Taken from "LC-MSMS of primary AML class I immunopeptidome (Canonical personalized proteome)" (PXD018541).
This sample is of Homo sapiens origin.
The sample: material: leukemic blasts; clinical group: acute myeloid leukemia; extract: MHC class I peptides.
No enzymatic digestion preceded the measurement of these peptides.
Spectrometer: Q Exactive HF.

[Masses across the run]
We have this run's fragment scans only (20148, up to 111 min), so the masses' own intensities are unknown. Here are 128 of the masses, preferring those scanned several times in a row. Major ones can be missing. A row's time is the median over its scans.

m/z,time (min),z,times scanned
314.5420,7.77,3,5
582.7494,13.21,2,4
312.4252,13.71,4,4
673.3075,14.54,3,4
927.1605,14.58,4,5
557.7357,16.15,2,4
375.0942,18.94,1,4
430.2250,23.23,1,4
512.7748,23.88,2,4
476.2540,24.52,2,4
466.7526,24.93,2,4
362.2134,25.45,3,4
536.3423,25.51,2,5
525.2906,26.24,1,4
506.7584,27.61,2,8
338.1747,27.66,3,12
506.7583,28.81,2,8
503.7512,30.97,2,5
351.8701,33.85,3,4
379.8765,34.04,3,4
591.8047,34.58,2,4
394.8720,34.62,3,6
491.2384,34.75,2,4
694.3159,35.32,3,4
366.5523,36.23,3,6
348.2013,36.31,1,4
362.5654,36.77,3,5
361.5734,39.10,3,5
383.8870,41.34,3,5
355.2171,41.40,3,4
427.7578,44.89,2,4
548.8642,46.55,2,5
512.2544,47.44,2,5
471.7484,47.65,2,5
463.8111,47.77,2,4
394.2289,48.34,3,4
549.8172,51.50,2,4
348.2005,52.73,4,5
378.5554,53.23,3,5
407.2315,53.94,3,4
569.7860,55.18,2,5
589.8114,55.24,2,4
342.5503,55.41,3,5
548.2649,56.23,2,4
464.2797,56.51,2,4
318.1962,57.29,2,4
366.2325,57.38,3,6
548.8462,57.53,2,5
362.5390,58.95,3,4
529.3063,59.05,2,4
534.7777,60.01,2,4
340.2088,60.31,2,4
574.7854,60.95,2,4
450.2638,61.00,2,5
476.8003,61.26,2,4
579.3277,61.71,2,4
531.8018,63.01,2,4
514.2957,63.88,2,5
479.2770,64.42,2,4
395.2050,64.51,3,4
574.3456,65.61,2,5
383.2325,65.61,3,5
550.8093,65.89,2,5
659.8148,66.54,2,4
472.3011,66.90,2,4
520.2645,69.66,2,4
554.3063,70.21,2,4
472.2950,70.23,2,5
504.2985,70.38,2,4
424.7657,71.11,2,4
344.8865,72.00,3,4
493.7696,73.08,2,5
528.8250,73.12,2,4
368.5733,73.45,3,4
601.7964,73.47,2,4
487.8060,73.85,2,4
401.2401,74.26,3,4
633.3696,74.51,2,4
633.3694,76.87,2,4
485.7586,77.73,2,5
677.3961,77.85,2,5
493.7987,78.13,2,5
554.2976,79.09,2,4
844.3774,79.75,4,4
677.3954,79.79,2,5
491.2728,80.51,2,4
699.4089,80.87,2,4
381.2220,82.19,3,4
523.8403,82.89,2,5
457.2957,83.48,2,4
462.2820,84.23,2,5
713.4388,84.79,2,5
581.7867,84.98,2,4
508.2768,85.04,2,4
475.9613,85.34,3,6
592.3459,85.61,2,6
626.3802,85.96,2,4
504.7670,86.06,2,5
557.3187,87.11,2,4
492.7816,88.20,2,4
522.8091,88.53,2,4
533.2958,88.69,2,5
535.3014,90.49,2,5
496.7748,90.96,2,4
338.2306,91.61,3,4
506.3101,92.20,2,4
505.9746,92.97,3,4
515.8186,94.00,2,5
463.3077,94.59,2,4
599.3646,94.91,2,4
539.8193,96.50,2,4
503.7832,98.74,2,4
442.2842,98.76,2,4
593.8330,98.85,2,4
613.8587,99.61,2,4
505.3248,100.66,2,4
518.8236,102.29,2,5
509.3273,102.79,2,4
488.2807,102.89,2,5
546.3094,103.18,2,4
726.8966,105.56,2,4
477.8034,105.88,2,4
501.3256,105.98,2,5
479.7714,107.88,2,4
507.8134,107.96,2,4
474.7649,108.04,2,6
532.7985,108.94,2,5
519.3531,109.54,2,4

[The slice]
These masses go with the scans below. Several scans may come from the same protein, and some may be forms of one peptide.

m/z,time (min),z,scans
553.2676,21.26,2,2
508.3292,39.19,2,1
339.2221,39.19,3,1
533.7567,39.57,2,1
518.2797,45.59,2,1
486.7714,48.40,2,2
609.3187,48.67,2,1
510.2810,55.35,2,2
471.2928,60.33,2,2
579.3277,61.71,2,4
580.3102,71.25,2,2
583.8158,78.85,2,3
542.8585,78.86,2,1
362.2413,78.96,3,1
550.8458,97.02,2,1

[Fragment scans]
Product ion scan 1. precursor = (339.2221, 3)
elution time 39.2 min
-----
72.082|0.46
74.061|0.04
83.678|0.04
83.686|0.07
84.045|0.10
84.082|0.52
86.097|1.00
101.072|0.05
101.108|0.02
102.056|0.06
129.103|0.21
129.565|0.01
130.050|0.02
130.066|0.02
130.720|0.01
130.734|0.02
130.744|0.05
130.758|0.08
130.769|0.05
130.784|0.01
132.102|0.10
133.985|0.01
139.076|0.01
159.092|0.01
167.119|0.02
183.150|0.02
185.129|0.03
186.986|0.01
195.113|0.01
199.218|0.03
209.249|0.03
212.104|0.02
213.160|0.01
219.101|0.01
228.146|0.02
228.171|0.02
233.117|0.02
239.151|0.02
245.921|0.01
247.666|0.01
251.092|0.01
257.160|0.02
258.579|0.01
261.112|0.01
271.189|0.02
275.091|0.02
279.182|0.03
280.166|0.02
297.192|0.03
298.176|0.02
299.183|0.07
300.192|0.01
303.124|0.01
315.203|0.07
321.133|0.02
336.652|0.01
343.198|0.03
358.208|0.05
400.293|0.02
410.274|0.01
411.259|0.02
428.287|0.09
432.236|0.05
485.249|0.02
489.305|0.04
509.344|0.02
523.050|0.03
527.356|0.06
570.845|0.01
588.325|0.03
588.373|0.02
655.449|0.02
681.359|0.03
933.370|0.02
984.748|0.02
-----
Fragment matches: 132.10 y1+ +I, 489.31 y4+ +KQT, 588.37 y5+ +V, 315.20 b3+ +KSV, 428.29 b4+ +L, 527.36 b5+ +V, 655.45 b6+ +K, 343.20 y3-H2O+, 297.19 b3-H2O+, 298.18 b3-NH3+, 410.27 b4-H2O+, 411.26 b4-NH3+, 509.34 b5-H2O+, 101.11 a1+, 400.29 a4+, 213.16 int. VL, 228.17 int. VK, 257.16 int. KQ, 300.19 int. SVL, 358.21 int. KQT, 72.08 immonium V, 74.06 immonium T, 84.05 immonium Q-NH3, 84.08 immonium K-NH3, 86.10 immonium L/I, 101.07 immonium Q
Proposed peptides:
#1 KSVLVKQTI, 0.98
Source protein: Poly(U)-binding-splicing factor PUF60 (PUF60, Q9UHX1)

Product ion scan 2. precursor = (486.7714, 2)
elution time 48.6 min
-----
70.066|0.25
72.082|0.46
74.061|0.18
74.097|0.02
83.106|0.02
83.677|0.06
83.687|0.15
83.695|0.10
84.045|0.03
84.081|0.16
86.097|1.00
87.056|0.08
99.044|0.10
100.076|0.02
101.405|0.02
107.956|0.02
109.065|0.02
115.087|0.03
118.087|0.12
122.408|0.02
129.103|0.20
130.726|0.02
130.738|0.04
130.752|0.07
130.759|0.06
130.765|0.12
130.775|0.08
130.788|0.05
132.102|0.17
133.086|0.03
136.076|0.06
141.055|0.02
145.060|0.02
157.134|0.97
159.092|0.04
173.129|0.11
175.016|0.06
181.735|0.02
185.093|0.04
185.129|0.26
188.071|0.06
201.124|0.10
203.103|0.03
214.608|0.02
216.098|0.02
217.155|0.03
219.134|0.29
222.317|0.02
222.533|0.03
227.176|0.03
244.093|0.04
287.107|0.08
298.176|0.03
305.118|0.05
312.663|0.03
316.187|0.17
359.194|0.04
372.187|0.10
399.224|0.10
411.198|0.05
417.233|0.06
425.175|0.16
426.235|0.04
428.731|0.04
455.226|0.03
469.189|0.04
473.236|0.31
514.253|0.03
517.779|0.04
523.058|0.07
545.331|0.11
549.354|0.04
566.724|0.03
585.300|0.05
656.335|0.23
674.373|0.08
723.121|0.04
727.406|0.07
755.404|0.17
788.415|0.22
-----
Fragment matches: 132.10 y1+ +L, 219.13 y2+ +S, 316.19 y3+ +P, 417.23 y4+ +T, 545.33 y5+ +K, 674.37 y6+ +E, 788.42 y7+ +N, 185.13 b2+ +AL, 201.12 y2-H2O+, 298.18 y3-H2O+, 399.22 y4-H2O+, 157.13 a2+, 185.09 int. PS, 216.10 int. NE-CO, 244.09 int. NE, 359.19 int. EKT, 372.19 int. NEK, 473.24 int. NEKT, 70.07 immonium P, 74.06 immonium T, 84.05 immonium E-H2O, 84.08 immonium K-NH3, 86.10 immonium L/I, 87.06 immonium N
Proposed peptides:
#1 ALNEKTPSL, 0.99
Source protein: Spectrin alpha chain, erythrocytic 1 (SPTA1, P02549)

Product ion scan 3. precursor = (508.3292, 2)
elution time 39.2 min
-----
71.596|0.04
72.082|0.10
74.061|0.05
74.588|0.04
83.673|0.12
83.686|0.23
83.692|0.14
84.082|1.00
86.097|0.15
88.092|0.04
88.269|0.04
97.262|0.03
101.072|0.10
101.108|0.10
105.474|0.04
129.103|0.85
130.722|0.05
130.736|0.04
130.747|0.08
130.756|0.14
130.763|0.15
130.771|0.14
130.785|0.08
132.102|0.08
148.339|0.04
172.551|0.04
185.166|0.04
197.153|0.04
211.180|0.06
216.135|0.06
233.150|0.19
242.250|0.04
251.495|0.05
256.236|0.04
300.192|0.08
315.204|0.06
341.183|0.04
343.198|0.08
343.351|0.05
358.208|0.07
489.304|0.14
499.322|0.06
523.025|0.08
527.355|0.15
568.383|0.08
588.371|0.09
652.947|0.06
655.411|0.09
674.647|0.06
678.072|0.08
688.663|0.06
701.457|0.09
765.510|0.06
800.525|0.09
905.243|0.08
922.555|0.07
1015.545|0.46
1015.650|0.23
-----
Same neutral mass as scan 1, at another charge and at about the same time. Recurring here: scan 1's b3+, b5+, y1+, y4+ and y5+.
Fragment matches: 132.10 y1+ +I, 233.15 y2+ +T, 489.30 y4+ +KQ, 588.37 y5+ +V, 701.46 y6+ +L, 800.53 y7+ +V, 216.14 b2+ +KS, 315.20 b3+ +V, 527.36 b5+ +LV, 343.20 y3-H2O+, 101.11 a1+, 499.32 parent-H2O++, 1015.65 parent+, 300.19 int. SVL, 358.21 int. KQT, 72.08 immonium V, 74.06 immonium T, 84.08 immonium K-NH3, 86.10 immonium L/I, 101.07 immonium Q
Proposed peptides:
#1 KSVLVKQTI, 0.99
Source protein: Poly(U)-binding-splicing factor PUF60 (PUF60, Q9UHX1)

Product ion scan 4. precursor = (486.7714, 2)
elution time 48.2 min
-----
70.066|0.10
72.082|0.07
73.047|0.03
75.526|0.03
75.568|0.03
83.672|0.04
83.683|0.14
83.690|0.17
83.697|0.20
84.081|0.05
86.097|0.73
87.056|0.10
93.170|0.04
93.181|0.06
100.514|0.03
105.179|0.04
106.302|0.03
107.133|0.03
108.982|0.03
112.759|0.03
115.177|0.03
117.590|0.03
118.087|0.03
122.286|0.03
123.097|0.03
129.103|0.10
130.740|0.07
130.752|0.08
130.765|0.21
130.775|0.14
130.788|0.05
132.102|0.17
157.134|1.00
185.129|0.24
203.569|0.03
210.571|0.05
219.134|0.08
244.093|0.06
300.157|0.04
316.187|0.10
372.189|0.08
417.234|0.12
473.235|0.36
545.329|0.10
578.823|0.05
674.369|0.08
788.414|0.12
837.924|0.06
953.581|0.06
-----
The same precursor as scan 2 and at about the same time. Recurring here: that scan's b2+, y1+, y2+, y3+, y4+, y5+, y6+ and y7+.
Fragment matches: 132.10 y1+ +L, 219.13 y2+ +S, 316.19 y3+ +P, 417.23 y4+ +T, 545.33 y5+ +K, 674.37 y6+ +E, 788.41 y7+ +N, 185.13 b2+ +AL, 157.13 a2+, 244.09 int. NE, 372.19 int. NEK, 473.24 int. NEKT, 70.07 immonium P, 84.08 immonium K-NH3, 86.10 immonium L/I, 87.06 immonium N
Proposed peptides:
#1 ALNEKTPSL, 0.99
Source protein: Spectrin alpha chain, erythrocytic 1 (SPTA1, P02549)

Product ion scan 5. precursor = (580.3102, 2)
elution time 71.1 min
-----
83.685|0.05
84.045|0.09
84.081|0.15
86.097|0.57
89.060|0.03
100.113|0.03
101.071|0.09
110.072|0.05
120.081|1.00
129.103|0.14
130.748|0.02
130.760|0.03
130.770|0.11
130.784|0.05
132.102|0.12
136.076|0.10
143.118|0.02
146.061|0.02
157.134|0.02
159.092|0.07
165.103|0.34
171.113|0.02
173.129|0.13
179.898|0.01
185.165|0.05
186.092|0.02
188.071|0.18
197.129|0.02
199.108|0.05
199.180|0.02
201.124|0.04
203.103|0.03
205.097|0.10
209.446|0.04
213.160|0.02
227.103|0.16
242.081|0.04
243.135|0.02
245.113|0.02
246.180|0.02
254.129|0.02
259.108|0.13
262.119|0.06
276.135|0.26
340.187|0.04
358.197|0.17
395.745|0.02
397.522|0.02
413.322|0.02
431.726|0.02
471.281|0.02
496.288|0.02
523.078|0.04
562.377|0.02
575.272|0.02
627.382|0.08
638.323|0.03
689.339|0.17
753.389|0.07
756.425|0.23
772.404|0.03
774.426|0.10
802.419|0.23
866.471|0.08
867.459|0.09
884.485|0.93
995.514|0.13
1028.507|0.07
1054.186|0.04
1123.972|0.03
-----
Fragment matches: 132.10 y1+ +I, 358.20 y3+ +PE, 471.28 y4+ +L, 627.38 y5+ +R, 756.43 y6+ +E, 884.49 y7+ +Q, 276.14 b2+ +FQ, 689.34 b5+ +QER, 802.42 b6+ +L, 1028.51 b8+ +PE, 243.14 y2-H2O+, 340.19 y3-H2O+, 866.47 y7-H2O+, 867.46 y7-NH3+, 995.51 y8-NH3+, 259.11 b2-NH3+, 774.43 a6+, 199.11 int. PE-CO, 227.10 int. PE, 496.29 int. ERLP, 84.05 immonium E-H2O, 86.10 immonium L/I, 101.07 immonium Q, 120.08 immonium F
Proposed peptides:
#1 FQQERLPEI, 0.99
Source protein: Spectrin alpha chain, erythrocytic 1 (SPTA1, P02549)

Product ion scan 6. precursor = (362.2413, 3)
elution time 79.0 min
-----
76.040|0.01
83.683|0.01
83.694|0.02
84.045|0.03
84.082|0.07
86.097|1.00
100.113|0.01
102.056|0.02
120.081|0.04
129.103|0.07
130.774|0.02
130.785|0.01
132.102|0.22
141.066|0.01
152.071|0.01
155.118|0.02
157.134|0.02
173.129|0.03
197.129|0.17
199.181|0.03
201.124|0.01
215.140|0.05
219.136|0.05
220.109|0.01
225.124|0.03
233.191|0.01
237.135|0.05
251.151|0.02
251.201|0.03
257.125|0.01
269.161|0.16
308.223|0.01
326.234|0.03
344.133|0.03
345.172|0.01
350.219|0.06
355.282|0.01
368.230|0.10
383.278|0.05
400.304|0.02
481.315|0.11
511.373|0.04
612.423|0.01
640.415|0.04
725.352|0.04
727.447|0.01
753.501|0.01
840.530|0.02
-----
Fragment matches: 132.10 y1+ +I, 215.14 b2+ +TL, 640.42 b6+, 727.45 b7+ +S, 840.53 b8+ +I, 197.13 b2-H2O+, 612.42 a6+, 173.13 int. SI-CO, 201.12 int. SI, 383.28 int. LLR, 86.10 immonium L/I
Proposed peptides:
#1 TLLRGVSIII, 0.45
#2 RLLKESLLL, 0.45
Another sequence also explains some of the peaks.

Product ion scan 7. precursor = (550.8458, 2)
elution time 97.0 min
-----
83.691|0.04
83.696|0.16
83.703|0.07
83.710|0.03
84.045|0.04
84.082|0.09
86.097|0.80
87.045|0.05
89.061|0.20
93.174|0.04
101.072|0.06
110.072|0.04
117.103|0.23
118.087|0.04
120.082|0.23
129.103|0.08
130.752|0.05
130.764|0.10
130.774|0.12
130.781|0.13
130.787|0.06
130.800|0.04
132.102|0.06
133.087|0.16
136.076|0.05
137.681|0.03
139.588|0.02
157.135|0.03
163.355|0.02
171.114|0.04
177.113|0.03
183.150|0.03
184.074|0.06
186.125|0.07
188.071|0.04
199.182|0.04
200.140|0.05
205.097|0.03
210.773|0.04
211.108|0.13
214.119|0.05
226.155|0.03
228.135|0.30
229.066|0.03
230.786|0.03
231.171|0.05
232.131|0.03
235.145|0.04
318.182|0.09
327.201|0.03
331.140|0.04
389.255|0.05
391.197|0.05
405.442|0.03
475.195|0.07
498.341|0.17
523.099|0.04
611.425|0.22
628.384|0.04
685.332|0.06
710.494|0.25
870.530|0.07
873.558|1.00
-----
Fragment matches: 132.10 y1+ +L, 498.34 y4+ +PRL, 611.43 y5+ +L, 710.49 y6+ +V, 873.56 y7+ +Y, 228.14 b2+ +VQ, 391.20 b3+ +Y, 211.11 b2-NH3+, 200.14 a2+, 84.05 immonium Q-NH3, 86.10 immonium L/I, 101.07 immonium Q, 136.08 immonium Y
Proposed peptides:
#1 VQYVLPRLL, 0.99
Source protein: Son of sevenless homolog 1 (SOS1, Q07889)

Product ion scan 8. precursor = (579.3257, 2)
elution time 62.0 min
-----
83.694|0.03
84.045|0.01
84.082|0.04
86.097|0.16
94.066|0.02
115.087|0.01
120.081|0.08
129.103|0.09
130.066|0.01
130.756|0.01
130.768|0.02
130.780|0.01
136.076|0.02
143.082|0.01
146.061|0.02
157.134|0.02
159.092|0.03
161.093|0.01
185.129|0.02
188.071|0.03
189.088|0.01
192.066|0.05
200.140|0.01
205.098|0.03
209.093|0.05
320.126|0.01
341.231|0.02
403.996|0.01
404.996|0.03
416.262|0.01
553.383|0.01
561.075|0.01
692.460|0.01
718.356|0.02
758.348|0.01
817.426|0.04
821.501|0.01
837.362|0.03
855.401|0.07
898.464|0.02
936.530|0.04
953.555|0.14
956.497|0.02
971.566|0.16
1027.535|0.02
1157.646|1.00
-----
Fragment matches: 205.10 y1+ +W, 320.13 y2+ +D, 718.36 y5+ +LRE, 817.43 y6+ +V, 185.13 b2+ +LA, 341.23 b3+ +R, 553.38 b5+ +VL, 953.56 b8+ +RED, 956.50 y7-NH3+, 1027.54 y8-NH3+, 692.46 b6-NH3+, 821.50 b7-NH3+, 936.53 b8-NH3+, 157.13 a2+, 1157.65 parent+, 84.05 immonium E-H2O, 86.10 immonium L/I, 159.09 immonium W
Proposed peptides:
#1 LARVLREDW, 0.99
Source protein: Kinesin-associated protein 3 (KIFAP3, Q92845)

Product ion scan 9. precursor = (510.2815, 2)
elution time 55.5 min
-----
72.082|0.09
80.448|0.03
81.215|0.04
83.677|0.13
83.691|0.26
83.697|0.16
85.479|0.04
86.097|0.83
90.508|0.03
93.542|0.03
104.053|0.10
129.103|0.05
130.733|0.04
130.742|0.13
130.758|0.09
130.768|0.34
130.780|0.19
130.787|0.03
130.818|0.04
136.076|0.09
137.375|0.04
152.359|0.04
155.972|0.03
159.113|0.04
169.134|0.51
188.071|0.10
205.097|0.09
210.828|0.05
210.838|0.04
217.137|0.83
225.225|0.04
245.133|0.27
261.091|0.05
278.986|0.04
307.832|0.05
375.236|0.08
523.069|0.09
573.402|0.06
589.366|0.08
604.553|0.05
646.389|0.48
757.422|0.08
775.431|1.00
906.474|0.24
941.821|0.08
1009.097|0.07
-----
Fragment matches: 375.24 y3+ +TRV, 589.37 y5+ +TL, 646.39 y6+ +G, 775.43 y7+ +E, 906.47 y8+ +M, 245.13 b2+ +IM, 757.42 y7-H2O+, 217.14 a2+, 261.09 int. ME, 72.08 immonium V, 86.10 immonium L/I, 104.05 immonium M
Proposed peptides:
#1 IMEGTLTRV, 0.99
Source protein: Son of sevenless homolog 1 (SOS1, Q07889)

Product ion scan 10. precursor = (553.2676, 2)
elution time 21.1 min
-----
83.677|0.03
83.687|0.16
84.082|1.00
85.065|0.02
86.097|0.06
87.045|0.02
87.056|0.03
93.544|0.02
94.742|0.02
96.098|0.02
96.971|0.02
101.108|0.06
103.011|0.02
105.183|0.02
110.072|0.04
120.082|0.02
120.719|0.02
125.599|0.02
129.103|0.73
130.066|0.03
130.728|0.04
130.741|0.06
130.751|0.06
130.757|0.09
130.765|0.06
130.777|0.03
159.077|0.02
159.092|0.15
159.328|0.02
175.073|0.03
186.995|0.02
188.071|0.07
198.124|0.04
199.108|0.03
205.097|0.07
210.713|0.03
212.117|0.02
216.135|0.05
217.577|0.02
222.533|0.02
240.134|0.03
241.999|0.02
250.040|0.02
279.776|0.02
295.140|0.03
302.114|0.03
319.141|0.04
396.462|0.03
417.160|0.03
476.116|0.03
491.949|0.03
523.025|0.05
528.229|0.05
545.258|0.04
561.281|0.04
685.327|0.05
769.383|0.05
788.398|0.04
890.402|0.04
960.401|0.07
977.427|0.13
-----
Fragment matches: 205.10 y1+ +W, 319.14 y2+ +N, 561.28 y4+ +KN, 890.40 y7+ +AEE, 977.43 y8+ +S, 216.14 b2+ +KS, 545.26 b5+ +AEE, 302.11 y2-NH3+, 960.40 y8-NH3+, 198.12 b2-H2O+, 199.11 b2-NH3+, 528.23 b5-NH3+, 769.38 b7-H2O+, 101.11 a1+, 417.16 int. SAEE, 84.08 immonium K-NH3, 87.06 immonium N, 159.09 immonium W
Proposed peptides:
#1 KSAEEKNNW, 0.99
Source protein: Son of sevenless homolog 1 (SOS1, Q07889) (or a close relative)

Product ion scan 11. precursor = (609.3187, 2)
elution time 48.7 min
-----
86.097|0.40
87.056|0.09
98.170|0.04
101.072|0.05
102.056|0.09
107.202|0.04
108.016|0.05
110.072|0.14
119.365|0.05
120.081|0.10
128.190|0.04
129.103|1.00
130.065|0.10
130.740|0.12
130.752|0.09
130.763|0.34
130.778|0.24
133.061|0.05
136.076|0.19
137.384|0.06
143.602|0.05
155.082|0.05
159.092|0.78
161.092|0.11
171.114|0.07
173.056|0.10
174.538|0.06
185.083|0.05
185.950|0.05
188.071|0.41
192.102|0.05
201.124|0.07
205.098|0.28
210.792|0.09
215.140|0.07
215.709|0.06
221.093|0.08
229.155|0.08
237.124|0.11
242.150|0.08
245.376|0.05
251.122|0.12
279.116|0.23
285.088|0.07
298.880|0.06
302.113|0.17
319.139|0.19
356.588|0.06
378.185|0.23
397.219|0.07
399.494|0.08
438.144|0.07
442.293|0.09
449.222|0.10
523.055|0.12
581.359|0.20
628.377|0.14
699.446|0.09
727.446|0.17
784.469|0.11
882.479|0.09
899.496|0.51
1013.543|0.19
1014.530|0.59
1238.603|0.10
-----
Fragment matches: 205.10 y1+ +W, 319.14 y2+ +N, 628.38 b5+, 727.45 b6+ +V, 784.47 b7+ +G, 899.50 b8+ +D, 1013.54 b9+ +N, 302.11 y2-NH3+, 882.48 b8-NH3+, 86.10 immonium L/I, 87.06 immonium N, 102.06 immonium E, 159.09 immonium W
Proposed peptides:
#1 RIKTEVGDNW, 0.95
Source protein: Protein Hook homolog 3 (HOOK3, Q86VS8)

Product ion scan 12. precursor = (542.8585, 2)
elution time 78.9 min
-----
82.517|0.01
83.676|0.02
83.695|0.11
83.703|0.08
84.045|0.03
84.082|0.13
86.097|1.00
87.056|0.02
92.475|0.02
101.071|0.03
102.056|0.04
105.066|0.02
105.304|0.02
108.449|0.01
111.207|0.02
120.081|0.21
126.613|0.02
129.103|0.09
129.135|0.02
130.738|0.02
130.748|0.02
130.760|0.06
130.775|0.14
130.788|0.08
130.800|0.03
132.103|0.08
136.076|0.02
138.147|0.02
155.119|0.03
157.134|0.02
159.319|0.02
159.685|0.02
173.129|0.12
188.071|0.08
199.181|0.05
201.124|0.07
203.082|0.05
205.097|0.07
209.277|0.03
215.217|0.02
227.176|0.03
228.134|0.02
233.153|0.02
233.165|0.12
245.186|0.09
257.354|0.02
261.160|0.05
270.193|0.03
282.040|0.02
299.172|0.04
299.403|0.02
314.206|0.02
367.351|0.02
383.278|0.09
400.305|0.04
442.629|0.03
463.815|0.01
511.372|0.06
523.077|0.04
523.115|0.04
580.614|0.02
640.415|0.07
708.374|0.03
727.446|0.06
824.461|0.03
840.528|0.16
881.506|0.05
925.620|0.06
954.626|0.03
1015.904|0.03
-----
Fragment matches: 132.10 y1+ +L, 245.19 y2+ +L, 270.19 b2+ +RL, 383.28 b3+ +L, 511.37 b4+ +K, 640.42 b5+ +E, 727.45 b6+ +S, 840.53 b7+ +L, 227.18 y2-H2O+, 314.21 int. SLL, 84.05 immonium E-H2O, 84.08 immonium K-NH3, 86.10 immonium L/I, 102.06 immonium E
Proposed peptides:
#1 RLLKESLLL, 0.99
Source protein: Spectrin alpha chain, erythrocytic 1 (SPTA1, P02549)

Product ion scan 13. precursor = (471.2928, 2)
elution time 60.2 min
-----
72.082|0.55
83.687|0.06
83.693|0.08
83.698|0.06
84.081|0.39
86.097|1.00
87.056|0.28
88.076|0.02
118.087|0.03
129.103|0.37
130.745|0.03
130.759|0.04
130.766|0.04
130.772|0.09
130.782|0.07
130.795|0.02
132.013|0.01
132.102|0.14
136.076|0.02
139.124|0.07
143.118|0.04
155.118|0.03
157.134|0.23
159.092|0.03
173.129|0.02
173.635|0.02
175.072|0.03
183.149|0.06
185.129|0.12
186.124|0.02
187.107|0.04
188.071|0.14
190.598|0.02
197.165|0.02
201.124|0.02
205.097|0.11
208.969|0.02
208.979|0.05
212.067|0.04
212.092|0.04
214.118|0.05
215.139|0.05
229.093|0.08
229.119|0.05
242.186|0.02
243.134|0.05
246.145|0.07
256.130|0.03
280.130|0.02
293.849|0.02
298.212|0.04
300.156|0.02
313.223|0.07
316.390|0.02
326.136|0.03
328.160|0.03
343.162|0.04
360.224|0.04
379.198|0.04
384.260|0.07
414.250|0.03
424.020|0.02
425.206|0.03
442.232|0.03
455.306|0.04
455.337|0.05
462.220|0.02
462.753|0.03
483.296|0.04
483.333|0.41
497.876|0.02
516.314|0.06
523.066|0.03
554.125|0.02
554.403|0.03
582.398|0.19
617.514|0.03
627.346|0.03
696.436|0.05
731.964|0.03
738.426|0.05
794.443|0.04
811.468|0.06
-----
Fragment matches: 132.10 y1+ +L, 246.15 y2+ +N, 242.19 b2+ +KL, 313.22 b3+ +A, 384.26 b4+ +A, 483.33 b5+ +V, 582.40 b6+ +V, 696.44 b7+ +N, 229.12 y2-NH3+, 343.16 y3-NH3+, 442.23 y4-NH3+, 455.34 a5+, 554.40 a6+, 157.13 int. LA-CO, 185.13 int. LA, 186.12 int. VN-CO, 214.12 int. VN, 229.09 int. NN, 328.16 int. VNN, 72.08 immonium V, 84.08 immonium K-NH3, 86.10 immonium L/I, 87.06 immonium N
Proposed peptides:
#1 KLAAVVNNL, 0.99
Source protein: SH2/SH3 adapter protein NCK1 (NCK1, P16333)

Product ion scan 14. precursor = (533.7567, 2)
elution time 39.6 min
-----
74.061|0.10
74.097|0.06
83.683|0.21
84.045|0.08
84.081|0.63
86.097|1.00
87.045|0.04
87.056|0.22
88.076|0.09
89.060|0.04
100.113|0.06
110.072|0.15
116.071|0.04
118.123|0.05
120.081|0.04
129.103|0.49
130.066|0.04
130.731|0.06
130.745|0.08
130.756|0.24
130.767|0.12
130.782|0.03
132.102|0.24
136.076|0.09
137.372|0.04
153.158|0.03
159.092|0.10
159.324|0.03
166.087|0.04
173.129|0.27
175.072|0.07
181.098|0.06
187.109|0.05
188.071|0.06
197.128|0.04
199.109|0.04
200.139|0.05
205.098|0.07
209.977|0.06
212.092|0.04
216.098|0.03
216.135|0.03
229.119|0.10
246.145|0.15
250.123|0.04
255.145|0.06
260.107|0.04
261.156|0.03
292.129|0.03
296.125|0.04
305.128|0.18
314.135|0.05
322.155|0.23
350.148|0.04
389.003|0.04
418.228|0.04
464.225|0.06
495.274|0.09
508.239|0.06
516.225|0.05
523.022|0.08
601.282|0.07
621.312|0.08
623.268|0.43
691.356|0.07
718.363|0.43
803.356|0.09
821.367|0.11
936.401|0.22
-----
Fragment matches: 132.10 y1+ +I, 246.15 y2+ +N, 216.14 b2+ +KS, 508.24 b4+ +YE, 623.27 b5+ +D, 821.37 b7+ +PT, 229.12 y2-NH3+, 199.11 b2-NH3+, 803.36 b7-H2O+, 296.13 int. DPT-H2O, 314.14 int. DPT, 74.06 immonium T, 84.05 immonium E-H2O, 84.08 immonium K-NH3, 86.10 immonium L/I, 87.06 immonium N, 136.08 immonium Y
Proposed peptides:
#1 KSYEDPTNI, 0.99
Source protein: Spectrin alpha chain, erythrocytic 1 (SPTA1, P02549)

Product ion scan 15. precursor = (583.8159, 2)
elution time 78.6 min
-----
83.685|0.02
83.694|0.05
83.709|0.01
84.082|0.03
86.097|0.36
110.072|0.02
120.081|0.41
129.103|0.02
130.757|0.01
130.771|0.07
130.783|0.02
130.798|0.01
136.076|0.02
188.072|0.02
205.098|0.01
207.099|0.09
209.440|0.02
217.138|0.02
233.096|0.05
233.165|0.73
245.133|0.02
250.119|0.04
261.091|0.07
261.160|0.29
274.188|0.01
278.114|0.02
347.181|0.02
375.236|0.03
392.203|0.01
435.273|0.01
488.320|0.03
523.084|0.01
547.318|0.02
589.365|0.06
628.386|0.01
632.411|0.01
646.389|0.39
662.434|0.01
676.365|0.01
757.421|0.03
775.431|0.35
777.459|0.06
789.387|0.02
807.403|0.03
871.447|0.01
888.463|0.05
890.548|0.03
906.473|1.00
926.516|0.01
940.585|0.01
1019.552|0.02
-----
Compared with scan 9, the neutral mass is about 147.07 Da heavier. Shared peaks include scan 9's y3+, y5+, y6+, y7+ and y8+. Moved by the same mass: that scan's b2+ to 392.20 (b3+ here).
Fragment matches: 274.19 y2+ +RV, 375.24 y3+ +T, 488.32 y4+ +L, 589.37 y5+ +T, 646.39 y6+ +G, 775.43 y7+ +E, 906.47 y8+ +M, 1019.55 y9+ +I, 261.16 b2+ +FI, 392.20 b3+ +M, 757.42 y7-H2O+, 888.46 y8-H2O+, 233.17 a2+, 217.14 int. IM-CO, 233.10 int. ME-CO, 245.13 int. IM, 261.09 int. ME, 86.10 immonium L/I, 120.08 immonium F
Proposed peptides:
#1 FIMEGTLTRV, 0.99
Source protein: Son of sevenless homolog 1 (SOS1, Q07889)

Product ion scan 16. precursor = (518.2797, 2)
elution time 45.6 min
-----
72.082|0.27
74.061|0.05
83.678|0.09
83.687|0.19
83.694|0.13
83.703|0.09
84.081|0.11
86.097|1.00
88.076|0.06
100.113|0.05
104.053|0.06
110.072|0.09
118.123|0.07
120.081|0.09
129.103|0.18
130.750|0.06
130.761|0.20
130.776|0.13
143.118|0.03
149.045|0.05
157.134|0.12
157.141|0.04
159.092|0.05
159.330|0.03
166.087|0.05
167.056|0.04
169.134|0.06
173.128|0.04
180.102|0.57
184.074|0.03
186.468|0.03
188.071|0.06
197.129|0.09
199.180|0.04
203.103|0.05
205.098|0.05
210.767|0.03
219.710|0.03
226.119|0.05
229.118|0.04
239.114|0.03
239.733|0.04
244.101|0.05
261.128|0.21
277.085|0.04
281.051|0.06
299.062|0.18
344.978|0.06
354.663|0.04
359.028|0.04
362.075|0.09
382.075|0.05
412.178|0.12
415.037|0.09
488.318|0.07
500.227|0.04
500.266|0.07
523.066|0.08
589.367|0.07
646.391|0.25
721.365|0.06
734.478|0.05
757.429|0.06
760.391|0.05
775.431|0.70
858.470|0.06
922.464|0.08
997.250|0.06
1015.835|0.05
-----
Compared with scan 9, this peptide measures about 16.00 Da heavier. The peaks in common include that scan's y5+, y6+ and y7+. Moved by the same mass: scan 9's b2+ to 261.13, y8+ to 922.46.
Fragment matches: 488.32 y4+, 589.37 y5+ +T, 646.39 y6+ +G, 775.43 y7+ +E, 922.46 y8+ +M[Oxidation], 261.13 b2+ +IM[Oxidation], 757.43 y7-H2O+, 858.47 y8-CH4SO+, 197.13 b2-CH4SO+, 72.08 immonium V, 74.06 immonium T, 86.10 immonium L/I, 104.05 immonium M
Proposed peptides:
#1 IM[Oxidation]EGTLTRV, 0.99
Source protein: Son of sevenless homolog 1 (SOS1, Q07889)

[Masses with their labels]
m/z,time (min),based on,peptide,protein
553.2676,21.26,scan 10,KSAEEKNNW,SOS1 (or a close relative)
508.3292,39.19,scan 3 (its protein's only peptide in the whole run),KSVLVKQTI,PUF60 (rests on one peptide)
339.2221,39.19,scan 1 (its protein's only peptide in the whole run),KSVLVKQTI,PUF60 (rests on one peptide)
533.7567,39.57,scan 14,KSYEDPTNI,SPTA1
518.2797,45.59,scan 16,IM[Oxidation]EGTLTRV,SOS1
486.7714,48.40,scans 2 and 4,ALNEKTPSL,SPTA1
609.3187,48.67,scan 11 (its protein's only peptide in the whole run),RIKTEVGDNW,HOOK3 (rests on one peptide)
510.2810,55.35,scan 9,IMEGTLTRV,SOS1
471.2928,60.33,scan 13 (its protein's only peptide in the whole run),KLAAVVNNL,NCK1 (rests on one peptide)
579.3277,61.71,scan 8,LARVLREDW,KIFAP3
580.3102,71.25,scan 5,FQQERLPEI,SPTA1
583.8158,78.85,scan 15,FIMEGTLTRV,SOS1
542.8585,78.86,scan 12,RLLKESLLL,SPTA1
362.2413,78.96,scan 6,TLLRGVSIII (only a guess),-
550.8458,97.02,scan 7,VQYVLPRLL,SOS1

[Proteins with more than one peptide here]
- Scans 2, 4, 5, 12 and 14: 4 peptides of Spectrin alpha chain, erythrocytic 1 (SPTA1, P02549). These scans cover residues 79-87, 576-584, 1905-1913 and 1980-1988 of its 2419 residues.
- Scans 7, 9, 10, 15 and 16: 4 peptides of Son of sevenless homolog 1 (SOS1, Q07889). These scans cover residues 335-343, 444-453 and 529-537 of its 1333 residues. 1 of the peptides could also come from a close relative.